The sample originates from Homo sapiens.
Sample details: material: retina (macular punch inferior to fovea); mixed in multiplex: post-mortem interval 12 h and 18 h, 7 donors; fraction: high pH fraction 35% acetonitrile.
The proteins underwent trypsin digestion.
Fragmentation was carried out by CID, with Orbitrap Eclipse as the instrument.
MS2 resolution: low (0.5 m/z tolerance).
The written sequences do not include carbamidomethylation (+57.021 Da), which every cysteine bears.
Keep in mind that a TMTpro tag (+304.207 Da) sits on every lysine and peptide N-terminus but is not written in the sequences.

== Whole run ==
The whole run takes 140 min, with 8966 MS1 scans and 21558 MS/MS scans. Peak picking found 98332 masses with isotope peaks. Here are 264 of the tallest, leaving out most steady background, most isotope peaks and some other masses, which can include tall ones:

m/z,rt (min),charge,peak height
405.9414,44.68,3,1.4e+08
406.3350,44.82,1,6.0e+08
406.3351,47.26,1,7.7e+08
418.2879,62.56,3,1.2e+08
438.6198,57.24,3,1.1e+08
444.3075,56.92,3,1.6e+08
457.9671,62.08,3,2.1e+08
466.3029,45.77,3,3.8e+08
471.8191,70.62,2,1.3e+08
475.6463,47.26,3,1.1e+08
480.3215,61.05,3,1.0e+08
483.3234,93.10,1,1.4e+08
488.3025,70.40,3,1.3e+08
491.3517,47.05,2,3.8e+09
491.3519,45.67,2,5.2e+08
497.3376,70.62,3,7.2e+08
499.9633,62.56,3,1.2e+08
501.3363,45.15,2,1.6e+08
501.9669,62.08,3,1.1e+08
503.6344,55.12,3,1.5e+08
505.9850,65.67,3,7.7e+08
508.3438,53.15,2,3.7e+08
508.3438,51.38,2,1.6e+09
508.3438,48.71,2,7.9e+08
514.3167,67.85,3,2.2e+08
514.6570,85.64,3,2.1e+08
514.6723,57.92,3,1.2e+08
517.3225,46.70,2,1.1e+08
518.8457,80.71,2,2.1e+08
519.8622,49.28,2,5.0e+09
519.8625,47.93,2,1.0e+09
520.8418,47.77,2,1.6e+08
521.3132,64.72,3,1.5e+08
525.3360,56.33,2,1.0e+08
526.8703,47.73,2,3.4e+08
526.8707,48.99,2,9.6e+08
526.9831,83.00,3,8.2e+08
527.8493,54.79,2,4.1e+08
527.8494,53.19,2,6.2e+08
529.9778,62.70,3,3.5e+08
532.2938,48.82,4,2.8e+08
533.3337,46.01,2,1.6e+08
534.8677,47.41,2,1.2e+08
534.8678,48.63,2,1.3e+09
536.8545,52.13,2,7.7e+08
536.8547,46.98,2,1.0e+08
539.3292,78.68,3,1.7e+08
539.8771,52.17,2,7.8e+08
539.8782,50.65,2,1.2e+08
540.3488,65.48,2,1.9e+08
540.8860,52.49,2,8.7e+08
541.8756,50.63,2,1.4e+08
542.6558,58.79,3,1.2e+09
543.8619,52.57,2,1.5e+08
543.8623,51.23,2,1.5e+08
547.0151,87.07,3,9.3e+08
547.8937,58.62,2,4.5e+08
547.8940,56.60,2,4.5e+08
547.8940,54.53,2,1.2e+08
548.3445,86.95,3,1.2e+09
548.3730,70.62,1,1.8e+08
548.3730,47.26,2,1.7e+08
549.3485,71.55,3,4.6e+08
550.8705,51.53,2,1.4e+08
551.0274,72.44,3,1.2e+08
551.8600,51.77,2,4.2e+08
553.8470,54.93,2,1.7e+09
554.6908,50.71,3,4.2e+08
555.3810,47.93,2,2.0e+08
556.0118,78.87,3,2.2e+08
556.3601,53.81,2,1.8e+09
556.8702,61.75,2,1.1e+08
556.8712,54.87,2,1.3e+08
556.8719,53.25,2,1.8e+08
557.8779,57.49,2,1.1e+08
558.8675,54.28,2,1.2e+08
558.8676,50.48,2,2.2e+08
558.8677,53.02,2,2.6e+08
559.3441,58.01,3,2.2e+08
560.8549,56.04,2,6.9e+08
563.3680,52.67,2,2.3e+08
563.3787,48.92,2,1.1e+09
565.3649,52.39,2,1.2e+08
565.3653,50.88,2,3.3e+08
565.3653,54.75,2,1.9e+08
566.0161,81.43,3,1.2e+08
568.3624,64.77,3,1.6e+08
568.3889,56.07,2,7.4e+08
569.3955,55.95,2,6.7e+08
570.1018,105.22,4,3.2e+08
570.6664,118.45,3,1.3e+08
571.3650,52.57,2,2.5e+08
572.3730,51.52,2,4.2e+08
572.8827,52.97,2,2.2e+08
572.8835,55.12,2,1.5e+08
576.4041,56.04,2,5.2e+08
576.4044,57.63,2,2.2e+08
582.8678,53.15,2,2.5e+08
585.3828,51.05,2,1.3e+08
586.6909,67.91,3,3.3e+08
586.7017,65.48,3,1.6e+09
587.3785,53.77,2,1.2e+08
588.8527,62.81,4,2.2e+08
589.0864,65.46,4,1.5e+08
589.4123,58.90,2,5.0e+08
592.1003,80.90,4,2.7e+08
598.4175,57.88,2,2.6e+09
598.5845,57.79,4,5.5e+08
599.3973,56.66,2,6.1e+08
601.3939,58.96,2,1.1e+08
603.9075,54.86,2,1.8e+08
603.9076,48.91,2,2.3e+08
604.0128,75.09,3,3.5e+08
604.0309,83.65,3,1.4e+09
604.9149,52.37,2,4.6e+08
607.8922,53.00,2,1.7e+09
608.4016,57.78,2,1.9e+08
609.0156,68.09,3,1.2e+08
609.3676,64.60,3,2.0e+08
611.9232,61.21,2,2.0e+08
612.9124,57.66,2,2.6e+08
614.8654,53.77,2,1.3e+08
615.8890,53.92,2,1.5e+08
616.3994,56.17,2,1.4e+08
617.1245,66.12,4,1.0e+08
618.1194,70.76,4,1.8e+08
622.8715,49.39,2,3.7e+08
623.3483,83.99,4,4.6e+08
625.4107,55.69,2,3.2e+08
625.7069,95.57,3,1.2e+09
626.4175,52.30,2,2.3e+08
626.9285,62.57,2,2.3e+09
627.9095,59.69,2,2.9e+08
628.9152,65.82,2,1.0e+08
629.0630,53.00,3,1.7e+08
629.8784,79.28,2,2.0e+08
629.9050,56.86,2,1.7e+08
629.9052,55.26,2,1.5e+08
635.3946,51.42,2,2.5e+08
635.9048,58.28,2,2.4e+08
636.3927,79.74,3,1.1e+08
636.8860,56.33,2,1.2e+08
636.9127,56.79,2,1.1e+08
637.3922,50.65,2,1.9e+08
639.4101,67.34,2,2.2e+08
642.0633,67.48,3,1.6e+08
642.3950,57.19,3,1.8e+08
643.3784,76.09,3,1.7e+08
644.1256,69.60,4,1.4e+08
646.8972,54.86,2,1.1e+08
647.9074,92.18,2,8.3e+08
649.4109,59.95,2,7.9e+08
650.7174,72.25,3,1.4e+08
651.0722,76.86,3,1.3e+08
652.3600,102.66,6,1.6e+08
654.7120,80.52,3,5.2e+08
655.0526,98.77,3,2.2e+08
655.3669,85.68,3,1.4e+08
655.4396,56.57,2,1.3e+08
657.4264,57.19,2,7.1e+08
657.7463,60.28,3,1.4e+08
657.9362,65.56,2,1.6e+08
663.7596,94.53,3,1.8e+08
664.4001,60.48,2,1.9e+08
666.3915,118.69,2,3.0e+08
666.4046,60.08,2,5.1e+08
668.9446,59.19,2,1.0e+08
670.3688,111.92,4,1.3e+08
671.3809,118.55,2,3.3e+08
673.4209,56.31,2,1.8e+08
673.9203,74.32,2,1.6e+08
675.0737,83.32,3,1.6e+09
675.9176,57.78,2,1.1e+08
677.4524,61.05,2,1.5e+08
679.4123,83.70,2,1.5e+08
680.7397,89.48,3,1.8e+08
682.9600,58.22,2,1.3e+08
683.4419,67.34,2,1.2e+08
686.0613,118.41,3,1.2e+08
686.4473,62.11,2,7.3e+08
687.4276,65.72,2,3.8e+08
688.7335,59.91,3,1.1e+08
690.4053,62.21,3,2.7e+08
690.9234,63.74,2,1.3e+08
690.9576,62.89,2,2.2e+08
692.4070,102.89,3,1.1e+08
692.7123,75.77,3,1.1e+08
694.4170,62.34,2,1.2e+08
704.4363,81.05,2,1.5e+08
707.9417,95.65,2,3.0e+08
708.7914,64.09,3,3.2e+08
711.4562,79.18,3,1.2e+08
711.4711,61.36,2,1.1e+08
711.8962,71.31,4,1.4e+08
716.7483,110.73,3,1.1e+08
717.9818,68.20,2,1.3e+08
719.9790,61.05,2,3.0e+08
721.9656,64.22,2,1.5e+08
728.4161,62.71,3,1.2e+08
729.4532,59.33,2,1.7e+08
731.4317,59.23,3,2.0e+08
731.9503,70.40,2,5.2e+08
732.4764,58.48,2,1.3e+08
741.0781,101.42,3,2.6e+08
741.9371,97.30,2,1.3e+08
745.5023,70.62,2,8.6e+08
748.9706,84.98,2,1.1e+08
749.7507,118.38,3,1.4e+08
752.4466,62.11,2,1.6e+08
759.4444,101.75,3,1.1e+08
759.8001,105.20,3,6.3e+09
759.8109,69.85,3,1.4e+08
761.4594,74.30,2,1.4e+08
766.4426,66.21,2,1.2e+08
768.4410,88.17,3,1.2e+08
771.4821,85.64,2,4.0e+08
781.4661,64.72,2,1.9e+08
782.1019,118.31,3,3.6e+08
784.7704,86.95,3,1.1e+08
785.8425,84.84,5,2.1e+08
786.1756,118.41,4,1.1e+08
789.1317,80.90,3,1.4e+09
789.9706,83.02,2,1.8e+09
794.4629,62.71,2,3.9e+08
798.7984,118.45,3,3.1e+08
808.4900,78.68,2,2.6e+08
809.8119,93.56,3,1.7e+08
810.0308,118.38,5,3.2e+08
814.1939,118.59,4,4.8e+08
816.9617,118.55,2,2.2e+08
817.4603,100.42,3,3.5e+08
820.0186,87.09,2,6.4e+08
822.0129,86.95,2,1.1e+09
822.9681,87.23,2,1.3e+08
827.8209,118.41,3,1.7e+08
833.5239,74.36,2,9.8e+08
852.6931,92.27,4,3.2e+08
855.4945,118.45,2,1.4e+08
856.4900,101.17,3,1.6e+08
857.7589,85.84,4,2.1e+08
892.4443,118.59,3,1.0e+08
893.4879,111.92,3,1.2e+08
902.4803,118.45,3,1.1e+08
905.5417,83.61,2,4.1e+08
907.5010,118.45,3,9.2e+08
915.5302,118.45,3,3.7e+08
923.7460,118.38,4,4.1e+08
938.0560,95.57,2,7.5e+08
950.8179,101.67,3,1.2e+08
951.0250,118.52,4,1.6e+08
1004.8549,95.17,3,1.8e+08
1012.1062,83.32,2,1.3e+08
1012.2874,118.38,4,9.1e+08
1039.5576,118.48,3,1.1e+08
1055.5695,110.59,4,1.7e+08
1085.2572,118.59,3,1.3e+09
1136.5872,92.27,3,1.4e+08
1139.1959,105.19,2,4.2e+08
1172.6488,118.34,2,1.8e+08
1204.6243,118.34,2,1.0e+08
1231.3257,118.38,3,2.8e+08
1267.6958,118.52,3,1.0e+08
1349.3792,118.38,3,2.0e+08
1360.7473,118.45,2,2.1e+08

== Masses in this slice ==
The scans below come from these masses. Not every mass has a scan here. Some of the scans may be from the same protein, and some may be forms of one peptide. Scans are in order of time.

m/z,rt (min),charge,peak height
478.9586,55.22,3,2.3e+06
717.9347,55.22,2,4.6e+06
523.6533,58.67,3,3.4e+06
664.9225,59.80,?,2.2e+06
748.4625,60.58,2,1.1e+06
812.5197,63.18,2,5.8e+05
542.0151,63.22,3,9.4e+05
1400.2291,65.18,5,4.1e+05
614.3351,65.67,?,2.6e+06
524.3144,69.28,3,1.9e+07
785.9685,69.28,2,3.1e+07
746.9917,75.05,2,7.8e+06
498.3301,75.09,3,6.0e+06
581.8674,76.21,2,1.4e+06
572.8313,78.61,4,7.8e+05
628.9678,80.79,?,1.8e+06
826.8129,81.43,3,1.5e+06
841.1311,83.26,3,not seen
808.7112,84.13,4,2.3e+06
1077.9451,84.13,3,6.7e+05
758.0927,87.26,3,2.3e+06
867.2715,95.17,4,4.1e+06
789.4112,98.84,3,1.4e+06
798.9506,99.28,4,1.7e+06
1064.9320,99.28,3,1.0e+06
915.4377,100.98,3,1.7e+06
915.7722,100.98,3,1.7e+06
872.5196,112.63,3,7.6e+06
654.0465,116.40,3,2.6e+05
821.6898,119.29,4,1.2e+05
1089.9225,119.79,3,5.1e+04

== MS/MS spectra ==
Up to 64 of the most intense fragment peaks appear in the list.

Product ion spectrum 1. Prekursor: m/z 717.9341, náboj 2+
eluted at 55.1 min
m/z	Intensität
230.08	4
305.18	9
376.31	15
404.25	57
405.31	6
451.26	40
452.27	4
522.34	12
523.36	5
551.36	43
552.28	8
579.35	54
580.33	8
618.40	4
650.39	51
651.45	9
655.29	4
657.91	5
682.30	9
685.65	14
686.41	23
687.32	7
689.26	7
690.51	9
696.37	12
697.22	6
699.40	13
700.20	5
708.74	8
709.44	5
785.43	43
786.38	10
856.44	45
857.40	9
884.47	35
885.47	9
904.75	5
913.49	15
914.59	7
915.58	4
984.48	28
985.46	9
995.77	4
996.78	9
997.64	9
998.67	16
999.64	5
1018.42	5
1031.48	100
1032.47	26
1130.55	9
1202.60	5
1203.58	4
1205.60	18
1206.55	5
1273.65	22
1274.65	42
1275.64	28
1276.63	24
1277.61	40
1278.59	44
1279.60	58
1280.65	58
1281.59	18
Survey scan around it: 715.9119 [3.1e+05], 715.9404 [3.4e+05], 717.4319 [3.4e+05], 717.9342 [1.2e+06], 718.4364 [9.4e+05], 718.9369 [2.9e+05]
Fragment ions: y1 451.26; y2 522.34; y3 579.35; y4 650.39; y6 884.47; y7 1031.48; b1 404.25; b2 551.36; b4 785.43; b5 856.44; b6 913.49; b7 984.48; b3-18 696.37; a1 376.31; a3 686.41; prec-18^2 708.74; b1 M+1 405.31; y1 M+1 452.27; b2 M+1 552.28; y3 M+1 580.33; y4 M+1 651.45; b3-18 M+1 697.22; b4 M+1 786.38; b5 M+1 857.40; y6 M+1 885.47; b6 M+1 914.59; b7 M+1 985.46; y7 M+1 1032.47
Suggested sequence: VFYAAGAK
Posterior probability: 99%
Other candidates: none
Protein: Dehydrogenase/reductase SDR family member 7B (DHRS7B, Q6IAN0)

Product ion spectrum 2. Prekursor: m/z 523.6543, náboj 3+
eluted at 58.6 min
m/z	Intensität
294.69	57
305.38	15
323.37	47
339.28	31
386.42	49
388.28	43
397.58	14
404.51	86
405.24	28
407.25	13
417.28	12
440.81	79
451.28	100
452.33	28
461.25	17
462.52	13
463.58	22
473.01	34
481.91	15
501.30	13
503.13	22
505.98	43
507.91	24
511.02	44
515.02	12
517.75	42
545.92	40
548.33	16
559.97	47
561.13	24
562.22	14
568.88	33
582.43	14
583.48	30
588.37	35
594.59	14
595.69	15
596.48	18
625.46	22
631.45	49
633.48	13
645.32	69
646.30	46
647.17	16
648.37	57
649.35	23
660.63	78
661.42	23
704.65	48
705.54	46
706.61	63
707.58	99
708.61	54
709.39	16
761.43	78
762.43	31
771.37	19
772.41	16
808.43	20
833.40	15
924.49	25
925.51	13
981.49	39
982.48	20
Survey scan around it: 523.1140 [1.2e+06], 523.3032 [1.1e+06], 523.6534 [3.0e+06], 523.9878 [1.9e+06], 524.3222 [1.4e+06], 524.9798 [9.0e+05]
Fragment ions: y1 451.28; y2 588.37; y3 645.32; y3^2 323.37; y4 808.43; y5^2 461.25; y7^2 583.48; b2 501.30; b3 648.37; b4 761.43; b5 924.49; b6 981.49; b7^2 559.97; prec-18^3 517.75; y1 M+1 452.33; b3 M+1 649.35; b4 M+1 762.43; b5 M+1 925.51; b6 M+1 982.48
Suggested sequence: VPFIYGHK
Posterior probability: 99%
Other candidates: none
Protein: Very-long-chain enoyl-CoA reductase (TECR, Q9NZ01)

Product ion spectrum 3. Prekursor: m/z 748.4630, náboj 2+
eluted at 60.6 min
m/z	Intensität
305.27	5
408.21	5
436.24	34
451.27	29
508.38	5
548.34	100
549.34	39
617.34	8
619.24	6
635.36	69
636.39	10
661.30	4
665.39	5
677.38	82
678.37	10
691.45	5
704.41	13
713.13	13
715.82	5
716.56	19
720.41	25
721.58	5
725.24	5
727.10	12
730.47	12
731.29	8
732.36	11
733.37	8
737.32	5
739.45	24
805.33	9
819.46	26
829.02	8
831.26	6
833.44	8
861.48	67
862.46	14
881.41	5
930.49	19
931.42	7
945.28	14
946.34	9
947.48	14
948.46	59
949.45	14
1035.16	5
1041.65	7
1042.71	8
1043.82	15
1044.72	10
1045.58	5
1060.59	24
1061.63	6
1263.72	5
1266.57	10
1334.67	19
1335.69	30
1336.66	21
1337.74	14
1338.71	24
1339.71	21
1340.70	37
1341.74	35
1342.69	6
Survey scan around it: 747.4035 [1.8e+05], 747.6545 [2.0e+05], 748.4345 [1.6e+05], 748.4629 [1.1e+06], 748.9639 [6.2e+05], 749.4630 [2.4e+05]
Fragment ions: y1 451.27; y2 548.34; y3 635.36; y5 819.46; y6 947.48; y7 1060.59; b1 436.24; b3 677.38; b5 861.48; b6 948.46; b7 1045.58; y3-18 617.34; y7-18 1042.71; a1 408.21; a4 720.41; a5 833.44; y4-18 or b4-18 730.47; b6-18 or y6-17 930.49; prec-18^2 739.45; y3 M+1 636.39; b3 M+1 678.37; b5 M+1 862.46; b6 M+1 949.45; y7 M+1 1061.63
Suggested sequence: MLQAISPK
Posterior probability: 50%
Other candidates: MLQALSPK (prob. 50%)
Protein: Choline-phosphate cytidylyltransferase A (PCYT1A, P49585) (or a close relative)

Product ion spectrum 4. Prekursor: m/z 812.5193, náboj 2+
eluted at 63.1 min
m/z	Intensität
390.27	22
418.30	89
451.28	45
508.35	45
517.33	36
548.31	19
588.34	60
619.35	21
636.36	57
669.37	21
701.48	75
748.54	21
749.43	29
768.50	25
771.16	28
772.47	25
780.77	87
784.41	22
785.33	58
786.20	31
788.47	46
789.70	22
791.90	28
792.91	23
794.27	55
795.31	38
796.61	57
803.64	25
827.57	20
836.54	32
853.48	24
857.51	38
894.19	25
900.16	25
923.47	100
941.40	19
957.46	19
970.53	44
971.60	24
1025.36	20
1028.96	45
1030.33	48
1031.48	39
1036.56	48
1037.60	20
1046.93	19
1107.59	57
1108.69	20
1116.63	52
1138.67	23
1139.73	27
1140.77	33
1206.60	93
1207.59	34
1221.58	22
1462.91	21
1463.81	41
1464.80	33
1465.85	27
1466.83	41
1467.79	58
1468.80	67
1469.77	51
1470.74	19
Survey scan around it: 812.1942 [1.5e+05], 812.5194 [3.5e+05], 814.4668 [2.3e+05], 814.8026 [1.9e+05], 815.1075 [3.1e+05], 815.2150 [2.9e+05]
Fragment ions: y1 451.28; y2 508.35; y3 636.36; y4 749.43; y5 836.54; y6 923.47; y7 1036.56; y8 1107.59; y9 1206.60; b1 418.30; b2 517.33; b3 588.34; b4 701.48; b5 788.47; b8 1116.63; y3-17 619.35; b6-18 857.51; b7-18 970.53; a1 390.27; prec-18^2 803.64; b7-18 M+1 971.60; y7 M+1 1037.60; y8 M+1 1108.69; y9 M+1 1207.59
Suggested sequence: IVAISSIQGK
Posterior probability: 99%
Other candidates: none
Protein: Dehydrogenase/reductase SDR family member 7B (DHRS7B, Q6IAN0)

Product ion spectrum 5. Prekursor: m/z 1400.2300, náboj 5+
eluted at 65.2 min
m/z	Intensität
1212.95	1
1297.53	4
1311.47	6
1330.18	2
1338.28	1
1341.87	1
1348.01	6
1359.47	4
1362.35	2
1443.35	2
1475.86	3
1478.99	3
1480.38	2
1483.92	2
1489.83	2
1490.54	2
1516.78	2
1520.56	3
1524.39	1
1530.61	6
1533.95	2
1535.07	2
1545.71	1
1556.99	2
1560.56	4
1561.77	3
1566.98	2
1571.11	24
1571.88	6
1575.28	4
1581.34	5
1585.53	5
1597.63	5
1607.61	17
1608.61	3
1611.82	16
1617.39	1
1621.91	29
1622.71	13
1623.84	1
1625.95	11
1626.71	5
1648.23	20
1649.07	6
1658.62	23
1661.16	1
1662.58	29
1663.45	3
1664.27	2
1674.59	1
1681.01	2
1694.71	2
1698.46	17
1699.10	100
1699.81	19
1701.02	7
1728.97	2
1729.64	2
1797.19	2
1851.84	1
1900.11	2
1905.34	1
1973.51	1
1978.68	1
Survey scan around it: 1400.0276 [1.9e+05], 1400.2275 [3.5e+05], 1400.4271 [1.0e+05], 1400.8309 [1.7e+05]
Fragment ions: no ion series assigned
Suggested sequence: no peptide assigned

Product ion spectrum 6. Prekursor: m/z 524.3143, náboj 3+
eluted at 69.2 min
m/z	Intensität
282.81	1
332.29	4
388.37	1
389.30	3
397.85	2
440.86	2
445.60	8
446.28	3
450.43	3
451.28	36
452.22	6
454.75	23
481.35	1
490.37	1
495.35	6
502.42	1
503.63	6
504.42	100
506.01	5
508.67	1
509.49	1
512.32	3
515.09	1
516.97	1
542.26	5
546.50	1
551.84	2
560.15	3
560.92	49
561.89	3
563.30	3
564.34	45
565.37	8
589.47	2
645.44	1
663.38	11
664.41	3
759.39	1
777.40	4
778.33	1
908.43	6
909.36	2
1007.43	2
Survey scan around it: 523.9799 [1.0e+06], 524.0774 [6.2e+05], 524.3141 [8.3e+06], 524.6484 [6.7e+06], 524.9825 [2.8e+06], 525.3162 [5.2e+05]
Fragment ions: y1 451.28; y2 564.34; y3 663.38; y3^2 332.29; b4 777.40; b5 908.43; b5^2 454.75; b6 1007.43; b6^2 504.42; b7^2 560.92; b6-18^2 495.35; b7-18^2 551.84; y1 M+1 452.22; y2 M+1 565.37; y3 M+1 664.41; b4 M+1 778.33; b5 M+1 909.36
Suggested sequence: AWNTMVLK
Posterior probability: 99%
Other candidates: none
Protein: Glycogen phosphorylase, liver form (PYGL, P06737)

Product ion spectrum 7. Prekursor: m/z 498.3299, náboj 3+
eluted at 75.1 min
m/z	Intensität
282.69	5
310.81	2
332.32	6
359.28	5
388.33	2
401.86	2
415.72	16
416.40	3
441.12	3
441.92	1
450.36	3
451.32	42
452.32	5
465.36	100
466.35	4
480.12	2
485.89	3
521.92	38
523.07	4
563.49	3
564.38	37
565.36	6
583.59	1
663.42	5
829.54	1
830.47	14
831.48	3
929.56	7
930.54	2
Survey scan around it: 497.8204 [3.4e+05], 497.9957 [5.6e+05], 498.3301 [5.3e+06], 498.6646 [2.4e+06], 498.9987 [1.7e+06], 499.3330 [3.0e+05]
Fragment ions: y1 451.32; y2 564.38; y2^2 282.69; y3 663.42; y3^2 332.32; y6^2 485.89; b4^2 359.28; b5 830.47; b5^2 415.72; b6 929.56; b6^2 465.36; y2 M+1 565.36; b5 M+1 831.48; b6 M+1 930.54
Suggested sequence: FAPPLVIK
Posterior probability: 99%
Other candidates: none
Protein: Ornithine aminotransferase, mitochondrial (OAT, P04181)

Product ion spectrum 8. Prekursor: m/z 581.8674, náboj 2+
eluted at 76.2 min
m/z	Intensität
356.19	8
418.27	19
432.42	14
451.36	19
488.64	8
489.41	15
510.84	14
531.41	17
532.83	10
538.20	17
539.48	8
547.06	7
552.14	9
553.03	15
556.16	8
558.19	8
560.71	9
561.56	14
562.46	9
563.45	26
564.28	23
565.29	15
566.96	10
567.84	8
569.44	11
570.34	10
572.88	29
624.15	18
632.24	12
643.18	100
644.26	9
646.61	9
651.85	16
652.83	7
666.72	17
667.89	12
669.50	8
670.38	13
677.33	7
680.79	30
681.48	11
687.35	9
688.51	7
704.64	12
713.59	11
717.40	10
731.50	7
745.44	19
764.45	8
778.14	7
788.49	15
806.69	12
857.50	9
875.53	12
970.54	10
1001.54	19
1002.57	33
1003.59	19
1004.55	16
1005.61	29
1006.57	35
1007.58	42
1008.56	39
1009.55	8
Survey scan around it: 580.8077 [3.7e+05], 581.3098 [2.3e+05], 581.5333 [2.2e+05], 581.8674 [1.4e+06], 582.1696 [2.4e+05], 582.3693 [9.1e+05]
Fragment ions: y5 632.24; y6 745.44; b1 418.27; b2 531.41; b3 717.40; b4 788.49; b5 875.53; b5-18 857.50; b6-18 970.54; prec-18^2 572.88
Suggested sequence: LLWASLR
Posterior probability: 90%
Other candidates: none
Protein: Nucleosome-remodeling factor subunit BPTF (BPTF, Q12830)

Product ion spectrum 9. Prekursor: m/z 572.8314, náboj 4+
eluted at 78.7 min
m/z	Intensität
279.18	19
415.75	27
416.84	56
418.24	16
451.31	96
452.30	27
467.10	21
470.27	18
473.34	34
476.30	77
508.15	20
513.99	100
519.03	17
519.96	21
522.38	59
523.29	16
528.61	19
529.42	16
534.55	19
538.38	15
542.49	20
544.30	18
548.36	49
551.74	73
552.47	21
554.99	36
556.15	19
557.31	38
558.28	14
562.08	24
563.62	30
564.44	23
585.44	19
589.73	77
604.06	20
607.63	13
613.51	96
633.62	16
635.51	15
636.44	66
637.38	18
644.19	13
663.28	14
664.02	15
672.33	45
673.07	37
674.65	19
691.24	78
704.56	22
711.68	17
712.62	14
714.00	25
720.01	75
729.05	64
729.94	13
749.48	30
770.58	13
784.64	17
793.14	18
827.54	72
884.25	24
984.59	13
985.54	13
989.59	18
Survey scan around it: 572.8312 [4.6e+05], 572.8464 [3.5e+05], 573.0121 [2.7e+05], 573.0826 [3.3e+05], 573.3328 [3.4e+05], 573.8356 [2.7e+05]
Fragment ions: y1 451.31; y2 522.38; y3 636.44; y4 749.48; y7^2 544.30; y9^2 644.19; y10^2 672.33; y11^2 729.05; y12^2 793.14; b2 557.31; b2^2 279.18; b4^2 416.84; b5^2 473.34; b10^2 714.00; b10^3 476.30; b11^2 770.58; b11^3 513.99; b12^3 551.74; b13^2 884.25; b13^3 589.73; b14^3 613.51; y1 M+1 452.30; y2 M+1 523.29; b2 M+1 558.28; y3 M+1 637.38
Suggested sequence: DHFQLGSLSHLLNAK
Posterior probability: 99%
Other candidates: none
Protein: AP-3 complex subunit beta-2 (AP3B2, Q13367)

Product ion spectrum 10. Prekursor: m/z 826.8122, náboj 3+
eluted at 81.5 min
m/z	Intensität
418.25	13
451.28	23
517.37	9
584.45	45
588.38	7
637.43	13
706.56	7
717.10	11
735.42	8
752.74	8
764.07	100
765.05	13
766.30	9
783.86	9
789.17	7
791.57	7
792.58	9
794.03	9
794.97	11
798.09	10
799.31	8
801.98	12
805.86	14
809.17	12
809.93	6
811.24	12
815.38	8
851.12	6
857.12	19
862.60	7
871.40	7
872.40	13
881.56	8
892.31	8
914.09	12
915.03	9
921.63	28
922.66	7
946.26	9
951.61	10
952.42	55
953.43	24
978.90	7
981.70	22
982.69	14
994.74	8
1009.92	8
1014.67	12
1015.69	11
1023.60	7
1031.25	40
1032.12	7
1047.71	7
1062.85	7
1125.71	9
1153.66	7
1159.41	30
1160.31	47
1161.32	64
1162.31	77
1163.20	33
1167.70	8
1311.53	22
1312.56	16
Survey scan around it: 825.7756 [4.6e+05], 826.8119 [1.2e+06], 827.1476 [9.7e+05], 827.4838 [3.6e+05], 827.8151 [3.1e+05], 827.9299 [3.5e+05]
Fragment ions: y1 451.28; y2 637.43; y3 766.30; y5 952.42; y8 1311.53; y9^2 872.40; y10^2 946.26; y11^2 981.70; y12^2 1031.25; b1 418.25; b2 517.37; b3 588.38; b4 735.42; b5 1167.70; b5^2 584.45; b7^2 706.56; b8^2 764.07; b9^2 792.58; b10^2 857.12; b11^2 921.63; b12^2 1014.67; y5 M+1 953.43; y8 M+1 1312.56
Suggested sequence: IVAFKPFDGEEWK
Posterior probability: 99%
Other candidates: none
Protein: Contactin-1 (CNTN1, Q12860)

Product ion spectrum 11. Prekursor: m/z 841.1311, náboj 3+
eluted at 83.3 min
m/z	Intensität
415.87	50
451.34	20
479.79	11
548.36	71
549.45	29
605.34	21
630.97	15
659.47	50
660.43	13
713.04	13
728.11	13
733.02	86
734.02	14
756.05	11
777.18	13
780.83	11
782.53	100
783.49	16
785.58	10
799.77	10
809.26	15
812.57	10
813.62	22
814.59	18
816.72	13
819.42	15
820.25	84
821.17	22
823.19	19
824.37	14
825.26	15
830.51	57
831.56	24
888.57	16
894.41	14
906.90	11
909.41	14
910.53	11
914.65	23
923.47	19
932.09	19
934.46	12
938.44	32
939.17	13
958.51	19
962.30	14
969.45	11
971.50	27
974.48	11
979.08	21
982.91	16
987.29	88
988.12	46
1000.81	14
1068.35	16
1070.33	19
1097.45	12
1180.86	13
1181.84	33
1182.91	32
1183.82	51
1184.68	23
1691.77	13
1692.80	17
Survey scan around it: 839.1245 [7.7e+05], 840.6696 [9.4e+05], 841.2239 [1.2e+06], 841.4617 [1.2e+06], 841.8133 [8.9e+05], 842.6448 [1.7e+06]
Fragment ions: y1 451.34; y2 548.36; y3 605.34; y5 830.51; y5^2 415.87; y6 958.51; y6^2 479.79; y10^2 713.04; y11^2 777.18; b5 969.45; b6 1097.45; b8^2 659.47; b9^2 733.02; b10^2 782.53; b11 1691.77; b14^2 987.29; y5-18 812.57; y2 M+1 549.45; y5 M+1 831.56
Suggested sequence: ITTWYQYGFVQPQGPK
Posterior probability: 99%
Other candidates: none
Protein: Protein O-linked-mannose beta-1,4-N-acetylglucosaminyltransferase 2 (POMGNT2, Q8NAT1)

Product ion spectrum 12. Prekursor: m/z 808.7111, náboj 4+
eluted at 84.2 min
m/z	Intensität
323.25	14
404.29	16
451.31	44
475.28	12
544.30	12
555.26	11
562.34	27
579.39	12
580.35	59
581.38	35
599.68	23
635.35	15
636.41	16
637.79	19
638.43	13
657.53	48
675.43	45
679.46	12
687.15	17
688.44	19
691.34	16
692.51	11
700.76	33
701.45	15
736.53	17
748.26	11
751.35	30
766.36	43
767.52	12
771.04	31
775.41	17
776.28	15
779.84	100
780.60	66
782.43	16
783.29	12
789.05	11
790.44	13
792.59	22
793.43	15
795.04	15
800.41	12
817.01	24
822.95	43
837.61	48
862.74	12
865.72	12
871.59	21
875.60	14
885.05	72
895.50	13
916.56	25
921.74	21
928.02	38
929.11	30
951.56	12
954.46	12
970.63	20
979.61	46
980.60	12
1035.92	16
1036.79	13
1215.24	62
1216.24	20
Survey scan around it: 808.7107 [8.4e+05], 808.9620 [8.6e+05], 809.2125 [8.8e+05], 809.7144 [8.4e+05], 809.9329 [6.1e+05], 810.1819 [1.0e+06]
Fragment ions: y1 451.31; y2 580.35; y3 766.36; y5^2 657.53; y8^2 779.84; y12^2 979.61; y13^3 691.34; y17^2 1215.24; b1 404.29; b2 475.28; b3 562.34; b4 675.43; b11^2 688.44; b14^2 837.61; b16^2 916.56; y12-18^2 970.63; b3-18 544.30; b11-18^2 679.46; b12-18^2 736.53; y3 M+1 767.52
Suggested sequence: VASIQPGGFLTNIAGTSDKWEK
Posterior probability: 99%
Other candidates: none
Protein: 17-beta-hydroxysteroid dehydrogenase type 2 (HSD17B2, P37059)

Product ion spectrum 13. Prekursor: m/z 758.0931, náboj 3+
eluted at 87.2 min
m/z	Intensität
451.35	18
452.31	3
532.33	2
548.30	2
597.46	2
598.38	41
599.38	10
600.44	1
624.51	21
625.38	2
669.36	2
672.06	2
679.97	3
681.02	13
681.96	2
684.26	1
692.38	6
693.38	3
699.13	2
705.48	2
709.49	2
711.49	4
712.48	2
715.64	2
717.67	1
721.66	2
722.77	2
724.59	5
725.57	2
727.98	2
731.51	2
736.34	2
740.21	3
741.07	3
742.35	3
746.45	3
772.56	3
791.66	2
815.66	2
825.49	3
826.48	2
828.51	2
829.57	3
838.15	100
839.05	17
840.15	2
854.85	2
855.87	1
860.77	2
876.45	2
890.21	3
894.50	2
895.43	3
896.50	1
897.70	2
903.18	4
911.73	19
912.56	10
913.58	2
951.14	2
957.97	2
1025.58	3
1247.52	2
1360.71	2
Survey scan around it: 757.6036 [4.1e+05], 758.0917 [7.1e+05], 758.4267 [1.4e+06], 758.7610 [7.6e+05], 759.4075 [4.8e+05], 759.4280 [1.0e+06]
Fragment ions: y1 451.35; y2 598.38; y3 711.49; y4 825.49; y5 912.56; y6 1025.58; y11^2 742.35; b3 692.38; b9^2 624.51; b10^2 681.02; b11^2 724.59; b13^2 838.15; b14^2 911.73; y5-17 895.43; b10-18^2 672.06; y1 M+1 452.31; y2 M+1 599.38; b3 M+1 693.38; y3 M+1 712.48; y4 M+1 826.48; y5-17 M+1 896.50; y5 M+1 913.58
Suggested sequence: NLCPSGSNIISNLFK
Posterior probability: 99%
Other candidates: none
Protein: CD81 antigen (CD81, P60033)

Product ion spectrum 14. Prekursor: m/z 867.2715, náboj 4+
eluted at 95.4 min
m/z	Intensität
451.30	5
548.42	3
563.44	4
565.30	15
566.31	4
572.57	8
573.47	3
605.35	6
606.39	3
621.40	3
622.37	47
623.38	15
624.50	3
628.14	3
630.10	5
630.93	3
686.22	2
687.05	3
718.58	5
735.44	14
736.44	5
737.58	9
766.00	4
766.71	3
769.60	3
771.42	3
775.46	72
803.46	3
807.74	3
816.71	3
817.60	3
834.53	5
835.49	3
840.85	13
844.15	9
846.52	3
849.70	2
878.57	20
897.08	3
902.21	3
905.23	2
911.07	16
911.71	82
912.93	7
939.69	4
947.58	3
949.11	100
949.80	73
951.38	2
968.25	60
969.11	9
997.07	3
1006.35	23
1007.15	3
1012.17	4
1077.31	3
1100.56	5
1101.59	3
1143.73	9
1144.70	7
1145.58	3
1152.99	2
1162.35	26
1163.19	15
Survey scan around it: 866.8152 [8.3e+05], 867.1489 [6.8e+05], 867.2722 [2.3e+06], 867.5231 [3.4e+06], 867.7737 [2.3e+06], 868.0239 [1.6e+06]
Fragment ions: y1 451.30; y2 565.30; y3 622.37; y4 735.44; y5 834.53; y6 947.58; y8 1143.73; y8^2 572.57; b9^2 844.15; b14^3 737.58; b15^2 1162.35; b15^3 775.46; b17^3 840.85; b20^3 949.11; b21^3 968.25; y3-17 605.35; y2 M+1 566.31; y3-17 M+1 606.39; y3 M+1 623.38; y4 M+1 736.44; y8 M+1 1144.70
Suggested sequence: NELHN[+0.9840]LLDKPQLQGIPVLVLGNK
Posterior probability: 40%
Other candidates: N[+0.9840]ELHNLLDKPQLQGIPVLVLGNK (prob. 40%); NELHNLLDKPQLQ[+0.9840]GIPVLVLGNK (prob. 5%)
Protein: ADP-ribosylation factor-like protein 8A (ARL8A, Q96BM9) (or a close relative)

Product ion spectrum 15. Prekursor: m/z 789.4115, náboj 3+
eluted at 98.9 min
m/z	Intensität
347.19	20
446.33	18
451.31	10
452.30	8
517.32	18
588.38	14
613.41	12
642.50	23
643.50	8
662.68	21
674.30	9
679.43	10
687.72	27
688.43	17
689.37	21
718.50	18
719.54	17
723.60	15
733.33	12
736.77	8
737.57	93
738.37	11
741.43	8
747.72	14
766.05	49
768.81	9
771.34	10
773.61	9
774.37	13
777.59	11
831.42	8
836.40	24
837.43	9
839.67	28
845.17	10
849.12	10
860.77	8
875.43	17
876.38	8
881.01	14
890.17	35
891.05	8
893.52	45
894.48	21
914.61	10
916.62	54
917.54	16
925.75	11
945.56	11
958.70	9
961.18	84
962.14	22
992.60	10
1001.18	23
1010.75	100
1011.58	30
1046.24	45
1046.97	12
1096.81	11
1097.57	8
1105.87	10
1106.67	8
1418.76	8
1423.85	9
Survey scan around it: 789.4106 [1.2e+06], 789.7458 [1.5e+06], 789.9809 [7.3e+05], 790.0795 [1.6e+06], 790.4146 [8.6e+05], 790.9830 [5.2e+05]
Fragment ions: y3 347.19; y4 446.33; y5 517.32; y6 588.38; y7 689.37; y8 836.40; y9 893.52; y10 992.60; y17^2 914.61; b4 741.43; b10^2 737.57; b11^2 766.05; b12^2 839.67; b13^2 890.17; b14^2 925.75; b15^2 961.18; b16^2 1010.75; b17^2 1046.24; b18^2 1096.81; y9-18 875.43; b13-18^2 881.01; b14-18^2 916.62; y8 M+1 837.43; y9-18 M+1 876.38; y9 M+1 894.48
Suggested sequence: FSTTSLCCLVGFTAAVATR
Posterior probability: 90%
Other candidates: none
Protein: Transmembrane protein 201 (TMEM201, Q5SNT2)

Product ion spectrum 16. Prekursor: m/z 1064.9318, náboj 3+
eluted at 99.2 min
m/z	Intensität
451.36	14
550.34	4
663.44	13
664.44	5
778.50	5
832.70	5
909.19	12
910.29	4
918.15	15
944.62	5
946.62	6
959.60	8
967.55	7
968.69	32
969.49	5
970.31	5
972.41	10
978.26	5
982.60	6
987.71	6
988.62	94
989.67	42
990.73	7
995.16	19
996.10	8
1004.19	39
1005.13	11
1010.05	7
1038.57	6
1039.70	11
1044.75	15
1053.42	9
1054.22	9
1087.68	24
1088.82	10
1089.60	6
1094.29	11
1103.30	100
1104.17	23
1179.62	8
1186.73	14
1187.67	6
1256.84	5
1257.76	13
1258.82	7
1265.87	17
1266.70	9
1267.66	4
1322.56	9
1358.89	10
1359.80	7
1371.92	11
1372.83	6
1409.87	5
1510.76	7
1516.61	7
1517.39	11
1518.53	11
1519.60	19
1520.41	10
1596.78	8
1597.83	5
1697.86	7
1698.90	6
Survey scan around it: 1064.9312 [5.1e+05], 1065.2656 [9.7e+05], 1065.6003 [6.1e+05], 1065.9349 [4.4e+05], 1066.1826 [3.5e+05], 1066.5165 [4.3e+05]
Fragment ions: y1 451.36; y2 550.34; y3 663.44; y4 778.50; y6 988.62; y7 1087.68; y8 1186.73; y9 1257.76; y10 1358.89; b7 967.55; b9 1179.62; b13 1596.78; b14 1697.86; b15^2 918.15; b16^2 968.69; b17^2 1004.19; b18^2 1053.42; b19^2 1103.30; b22^2 1265.87; b23^2 1322.56; b24^2 1371.92; b15-18^2 909.19; b16-18^2 959.60; b17-18^2 995.16; b18-18^2 1044.75; b19-18^2 1094.29; a8 1038.57; y3 M+1 664.44; y6 M+1 989.67; y7 M+1 1088.82; y8 M+1 1187.67; y9 M+1 1258.82; y10 M+1 1359.80; b13 M+1 1597.83; b14 M+1 1698.90
Suggested sequence: ALCGFGGVLSCGLTHTAVVPLDLVK
Posterior probability: 99%
Other candidates: none
Protein: Isoform B of Solute carrier family 25 member 3 (SLC25A3, Q00325-2)

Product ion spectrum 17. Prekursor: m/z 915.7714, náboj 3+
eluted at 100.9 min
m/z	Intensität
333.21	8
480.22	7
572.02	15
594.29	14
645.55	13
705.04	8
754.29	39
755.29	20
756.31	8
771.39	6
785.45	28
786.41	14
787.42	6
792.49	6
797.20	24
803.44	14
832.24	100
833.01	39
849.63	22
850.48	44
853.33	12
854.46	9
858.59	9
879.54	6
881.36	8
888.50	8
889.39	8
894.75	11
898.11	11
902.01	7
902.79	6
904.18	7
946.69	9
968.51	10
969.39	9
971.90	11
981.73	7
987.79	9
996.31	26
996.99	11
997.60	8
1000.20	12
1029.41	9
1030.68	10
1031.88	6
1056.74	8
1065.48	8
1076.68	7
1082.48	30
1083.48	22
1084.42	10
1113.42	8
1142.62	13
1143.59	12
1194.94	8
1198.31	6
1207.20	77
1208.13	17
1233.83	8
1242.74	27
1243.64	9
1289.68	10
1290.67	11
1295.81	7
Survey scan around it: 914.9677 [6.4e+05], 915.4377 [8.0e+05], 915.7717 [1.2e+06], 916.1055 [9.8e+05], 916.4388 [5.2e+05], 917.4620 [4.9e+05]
Fragment ions: y3 333.21; y4 480.22; y5 594.29; y6 754.29; y7 853.33; y8 968.51; y9 1082.48; y14^2 858.59; b4 785.45; b6 1029.41; b7 1142.62; b8 1289.68; b11^2 832.24; b13^2 946.69; b14^2 996.31; y9-17 1065.48; y6 M+1 755.29; b4 M+1 786.41; y9 M+1 1083.48
Suggested sequence: FTTMPFLFCNVNDVCNFASR as its M+1 isotope
Posterior probability: 80%
Other candidates: FTTMPFLFCN[+0.9840]VNDVCNFASR (prob. 10%); FTTMPFLFCNVN[+0.9840]DVCNFASR (prob. 5%)
Protein: Collagen alpha-3(IV) chain (COL4A3, Q01955)

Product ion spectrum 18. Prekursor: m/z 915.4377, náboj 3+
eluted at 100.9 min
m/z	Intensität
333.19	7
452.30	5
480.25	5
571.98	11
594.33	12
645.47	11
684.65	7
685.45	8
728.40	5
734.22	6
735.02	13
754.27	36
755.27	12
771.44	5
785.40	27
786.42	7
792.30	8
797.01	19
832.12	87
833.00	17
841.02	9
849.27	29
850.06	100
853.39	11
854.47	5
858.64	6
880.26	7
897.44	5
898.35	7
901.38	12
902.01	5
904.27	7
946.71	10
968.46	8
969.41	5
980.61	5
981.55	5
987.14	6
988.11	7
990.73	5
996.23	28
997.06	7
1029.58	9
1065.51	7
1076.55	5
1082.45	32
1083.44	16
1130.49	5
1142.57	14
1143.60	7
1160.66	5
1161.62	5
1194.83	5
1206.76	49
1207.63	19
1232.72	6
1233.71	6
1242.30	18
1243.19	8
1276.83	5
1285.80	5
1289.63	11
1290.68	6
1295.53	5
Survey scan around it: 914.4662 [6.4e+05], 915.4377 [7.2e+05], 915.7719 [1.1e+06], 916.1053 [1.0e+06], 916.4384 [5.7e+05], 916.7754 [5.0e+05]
Fragment ions: y3 333.19; y4 480.25; y5 594.33; y6 754.27; y7 853.39; y8 968.46; y9 1082.45; y11 1295.53; y12^2 728.40; y16^2 980.61; b1 452.30; b4 785.40; b6 1029.58; b7 1142.57; b7^2 571.98; b8 1289.63; b8^2 645.47; b11^2 832.12; b13^2 946.71; b14^2 996.23; b17^2 1206.76; b18^2 1242.30; y9-17 1065.51; y14-18^2 849.27; y6 M+1 755.27; b4 M+1 786.42; y8 M+1 969.41; y9 M+1 1083.44; b7 M+1 1143.60; b8 M+1 1290.68
Suggested sequence: FTTMPFLFCNVNDVCNFASR
Posterior probability: 99%
Other candidates: none
Protein: Collagen alpha-3(IV) chain (COL4A3, Q01955)

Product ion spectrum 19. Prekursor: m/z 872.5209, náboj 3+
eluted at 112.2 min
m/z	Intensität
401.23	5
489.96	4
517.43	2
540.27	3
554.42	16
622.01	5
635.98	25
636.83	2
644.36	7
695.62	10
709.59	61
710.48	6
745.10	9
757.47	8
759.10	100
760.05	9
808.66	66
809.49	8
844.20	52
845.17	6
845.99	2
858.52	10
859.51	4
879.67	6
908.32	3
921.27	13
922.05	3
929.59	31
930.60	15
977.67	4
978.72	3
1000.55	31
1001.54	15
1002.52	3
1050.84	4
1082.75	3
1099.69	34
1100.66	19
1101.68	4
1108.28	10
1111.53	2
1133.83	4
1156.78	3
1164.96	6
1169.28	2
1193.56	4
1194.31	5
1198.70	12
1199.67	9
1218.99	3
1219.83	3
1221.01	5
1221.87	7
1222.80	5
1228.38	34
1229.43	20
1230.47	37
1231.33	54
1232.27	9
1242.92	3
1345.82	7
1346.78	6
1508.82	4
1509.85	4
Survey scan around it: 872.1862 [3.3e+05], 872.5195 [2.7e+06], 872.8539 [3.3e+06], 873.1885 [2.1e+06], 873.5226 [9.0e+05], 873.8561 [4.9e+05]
Fragment ions: y3 401.23; y5 644.36; y6 757.47; y7 858.52; y8 929.59; y9 1000.55; y11 1198.70; y12 1345.82; y13 1508.82; b3^2 489.96; b4^2 554.42; b5^2 635.98; b6^2 709.59; b7^2 759.10; b8^2 808.66; b9^2 844.20; b10^2 879.67; b13^2 1050.84; b14^2 1108.28; b11-18^2 921.27; b12-18^2 977.67; y10 or y16^2 1099.69; y7 M+1 859.51; y8 M+1 930.60; y9 M+1 1001.54; y11 M+1 1199.67; y12 M+1 1346.78; y13 M+1 1509.85
Suggested sequence: LKQEYFVVAATLQDIIR
Posterior probability: 99%
Other candidates: none
Protein: Glycogen phosphorylase, liver form (PYGL, P06737) (or a close relative)

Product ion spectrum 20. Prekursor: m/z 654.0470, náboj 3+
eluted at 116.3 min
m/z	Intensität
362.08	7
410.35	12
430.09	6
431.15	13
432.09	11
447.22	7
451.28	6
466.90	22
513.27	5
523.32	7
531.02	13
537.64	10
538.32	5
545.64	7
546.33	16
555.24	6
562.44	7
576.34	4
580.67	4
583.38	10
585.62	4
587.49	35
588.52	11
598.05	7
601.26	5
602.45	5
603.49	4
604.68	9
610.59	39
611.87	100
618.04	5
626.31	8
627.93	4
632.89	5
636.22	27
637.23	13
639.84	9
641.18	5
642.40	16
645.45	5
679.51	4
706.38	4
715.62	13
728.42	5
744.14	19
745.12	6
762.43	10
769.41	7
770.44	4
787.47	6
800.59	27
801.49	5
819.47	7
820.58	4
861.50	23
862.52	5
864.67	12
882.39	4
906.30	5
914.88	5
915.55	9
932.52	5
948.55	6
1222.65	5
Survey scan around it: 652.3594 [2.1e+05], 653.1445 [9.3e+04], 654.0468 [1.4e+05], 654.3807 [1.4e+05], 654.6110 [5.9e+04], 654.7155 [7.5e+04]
Fragment ions: y7 787.47; b4 706.38; b5 819.47; b5^2 410.35; b6 932.52; b6^2 466.90; b7^2 531.02; b8^2 587.49; b10^2 715.62; b11^2 744.14; b12^2 800.59; b13^2 864.67; y5-18 513.27; y6-17 or b9-18^2 642.40; b5 M+1 820.58
Suggested sequence: AMQALLQIQQGLQTL
Posterior probability: 90%
Other candidates: none
Protein: Ubiquilin-4 (UBQLN4, Q9NRR5) (or a close relative)

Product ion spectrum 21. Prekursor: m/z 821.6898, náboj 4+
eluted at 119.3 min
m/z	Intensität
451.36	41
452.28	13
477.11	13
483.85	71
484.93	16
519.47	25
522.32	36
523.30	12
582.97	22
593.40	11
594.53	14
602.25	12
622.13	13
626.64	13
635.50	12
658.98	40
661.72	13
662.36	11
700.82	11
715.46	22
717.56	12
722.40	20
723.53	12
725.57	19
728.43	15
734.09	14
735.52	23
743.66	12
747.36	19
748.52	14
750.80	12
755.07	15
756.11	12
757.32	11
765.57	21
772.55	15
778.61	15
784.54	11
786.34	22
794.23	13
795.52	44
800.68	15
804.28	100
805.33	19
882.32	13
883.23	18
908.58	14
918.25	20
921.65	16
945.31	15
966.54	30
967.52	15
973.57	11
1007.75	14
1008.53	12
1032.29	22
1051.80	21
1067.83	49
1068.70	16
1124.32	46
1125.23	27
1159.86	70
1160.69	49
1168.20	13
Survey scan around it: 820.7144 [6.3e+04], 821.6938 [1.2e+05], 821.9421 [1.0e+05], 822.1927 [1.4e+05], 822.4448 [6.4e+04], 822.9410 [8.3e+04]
Fragment ions: y1 451.36; y2 522.32; y3 593.40; y4 722.40; y6 966.54; y6^2 483.85; y7^2 519.47; y17^2 1051.80; b15^2 918.25; b17^2 1032.29; b18^2 1067.83; b19^2 1124.32; b20^2 1159.86; y1 M+1 452.28; y2 M+1 523.30; y4 M+1 723.53; y6 M+1 967.52
Suggested sequence: TSLYLAASASAEFFADIALAPM[+15.9949]EAAK
Posterior probability: 90%
Other candidates: none
Protein: Isoform B of Solute carrier family 25 member 3 (SLC25A3, Q00325-2) (or a close relative)

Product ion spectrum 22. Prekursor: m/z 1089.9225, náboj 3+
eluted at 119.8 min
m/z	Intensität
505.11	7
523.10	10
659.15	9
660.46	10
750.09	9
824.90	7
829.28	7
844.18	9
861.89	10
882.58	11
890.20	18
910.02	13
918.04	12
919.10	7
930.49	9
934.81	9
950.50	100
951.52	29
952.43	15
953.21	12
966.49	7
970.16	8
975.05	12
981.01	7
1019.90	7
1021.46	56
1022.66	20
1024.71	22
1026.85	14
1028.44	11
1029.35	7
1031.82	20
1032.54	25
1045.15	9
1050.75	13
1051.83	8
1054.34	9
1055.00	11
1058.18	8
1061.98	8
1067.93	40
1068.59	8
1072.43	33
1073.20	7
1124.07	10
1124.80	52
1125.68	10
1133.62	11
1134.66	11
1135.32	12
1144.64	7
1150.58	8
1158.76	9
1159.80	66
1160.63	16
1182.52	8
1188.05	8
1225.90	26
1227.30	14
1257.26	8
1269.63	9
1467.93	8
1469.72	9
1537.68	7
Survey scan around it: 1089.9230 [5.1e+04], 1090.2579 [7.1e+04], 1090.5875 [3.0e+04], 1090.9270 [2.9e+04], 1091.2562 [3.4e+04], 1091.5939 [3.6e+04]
Compared with scan 21, the neutral mass is about 15.98 Da lighter. Shared peaks include that scan's b15^2, b18^2, b19^2 and b20^2. Moved by the same mass: that scan's y6 to 950.50.
Fragment ions: y6 950.50; y7 1021.46; y8 1134.66; b7 1024.71; b9 1182.52; b10 1269.63; b12 1469.72; b15^2 918.04; b18^2 1067.93; b19^2 1124.07; b20^2 1159.80; b16-18^2 966.49; b20-18^2 1150.58; b5 or b14^2 882.58; y6 M+1 951.52; y7 M+1 1022.66
Suggested sequence: TSLYLAASASAEFFADIALAPMEAAK
Posterior probability: 90%
Other candidates: none
Protein: Isoform B of Solute carrier family 25 member 3 (SLC25A3, Q00325-2) (or a close relative)

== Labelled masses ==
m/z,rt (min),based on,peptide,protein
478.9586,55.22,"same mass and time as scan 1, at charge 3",VFYAAGAK,DHRS7B
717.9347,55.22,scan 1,VFYAAGAK,DHRS7B
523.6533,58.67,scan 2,VPFIYGHK,TECR
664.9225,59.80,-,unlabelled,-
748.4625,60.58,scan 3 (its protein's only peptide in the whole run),MLQAISPK (I or L uncertain),PCYT1A (or a close relative) (rests on one peptide)
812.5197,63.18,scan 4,IVAISSIQGK,DHRS7B
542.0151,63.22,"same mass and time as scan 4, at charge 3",IVAISSIQGK,DHRS7B
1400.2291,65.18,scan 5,unlabelled,-
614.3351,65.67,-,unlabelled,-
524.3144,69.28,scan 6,AWNTMVLK,PYGL
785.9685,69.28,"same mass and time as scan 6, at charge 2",AWNTMVLK,PYGL
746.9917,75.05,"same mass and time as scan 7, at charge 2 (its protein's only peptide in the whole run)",FAPPLVIK,OAT (rests on one peptide)
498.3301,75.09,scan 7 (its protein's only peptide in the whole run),FAPPLVIK,OAT (rests on one peptide)
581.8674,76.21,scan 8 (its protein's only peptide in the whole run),LLWASLR,BPTF (rests on one peptide)
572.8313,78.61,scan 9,DHFQLGSLSHLLNAK,AP3B2
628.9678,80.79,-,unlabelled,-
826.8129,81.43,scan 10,IVAFKPFDGEEWK,CNTN1
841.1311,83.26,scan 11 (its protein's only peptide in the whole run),ITTWYQYGFVQPQGPK,POMGNT2 (rests on one peptide)
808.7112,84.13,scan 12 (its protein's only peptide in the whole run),VASIQPGGFLTNIAGTSDKWEK,HSD17B2 (rests on one peptide)
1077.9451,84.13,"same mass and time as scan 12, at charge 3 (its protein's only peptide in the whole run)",VASIQPGGFLTNIAGTSDKWEK,HSD17B2 (rests on one peptide)
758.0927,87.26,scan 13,NLCPSGSNIISNLFK,CD81
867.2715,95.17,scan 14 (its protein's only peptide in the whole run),NELHN[+0.9840]LLDKPQLQGIPVLVLGNK (site uncertain),ARL8A (or a close relative) (rests on one peptide)
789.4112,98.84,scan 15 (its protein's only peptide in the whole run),FSTTSLCCLVGFTAAVATR,TMEM201 (rests on one peptide)
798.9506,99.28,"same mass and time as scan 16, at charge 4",ALCGFGGVLSCGLTHTAVVPLDLVK,SLC25A3
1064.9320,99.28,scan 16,ALCGFGGVLSCGLTHTAVVPLDLVK,SLC25A3
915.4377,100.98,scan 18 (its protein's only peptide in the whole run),FTTMPFLFCNVNDVCNFASR,COL4A3 (rests on one peptide)
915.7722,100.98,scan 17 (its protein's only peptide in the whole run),FTTMPFLFCNVNDVCNFASR as its M+1 isotope (uncertain),COL4A3 (rests on one peptide)
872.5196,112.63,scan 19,LKQEYFVVAATLQDIIR,PYGL (or a close relative)
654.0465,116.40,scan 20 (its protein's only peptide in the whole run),AMQALLQIQQGLQTL,UBQLN4 (or a close relative) (rests on one peptide)
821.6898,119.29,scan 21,TSLYLAASASAEFFADIALAPM[+15.9949]EAAK,SLC25A3 (or a close relative)
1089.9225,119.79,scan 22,TSLYLAASASAEFFADIALAPMEAAK,SLC25A3 (or a close relative)

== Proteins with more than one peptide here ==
- Scans 1 and 4: 2 peptides of Dehydrogenase/reductase SDR family member 7B (DHRS7B, Q6IAN0). These scans cover residues 71-78 and 189-198 of its 325 residues.
- Scans 6 and 19: 2 peptides of Glycogen phosphorylase, liver form (PYGL, P06737). These scans cover residues 294-310 and 797-804 of its 847 residues. 1 of the peptides could also come from a close relative.
- Scans 16, 21 and 22: 2 peptides of Isoform B of Solute carrier family 25 member 3 (SLC25A3, Q00325-2). These scans cover residues 65-89 and 161-186 of its 361 residues. 1 of the peptides could also come from a close relative.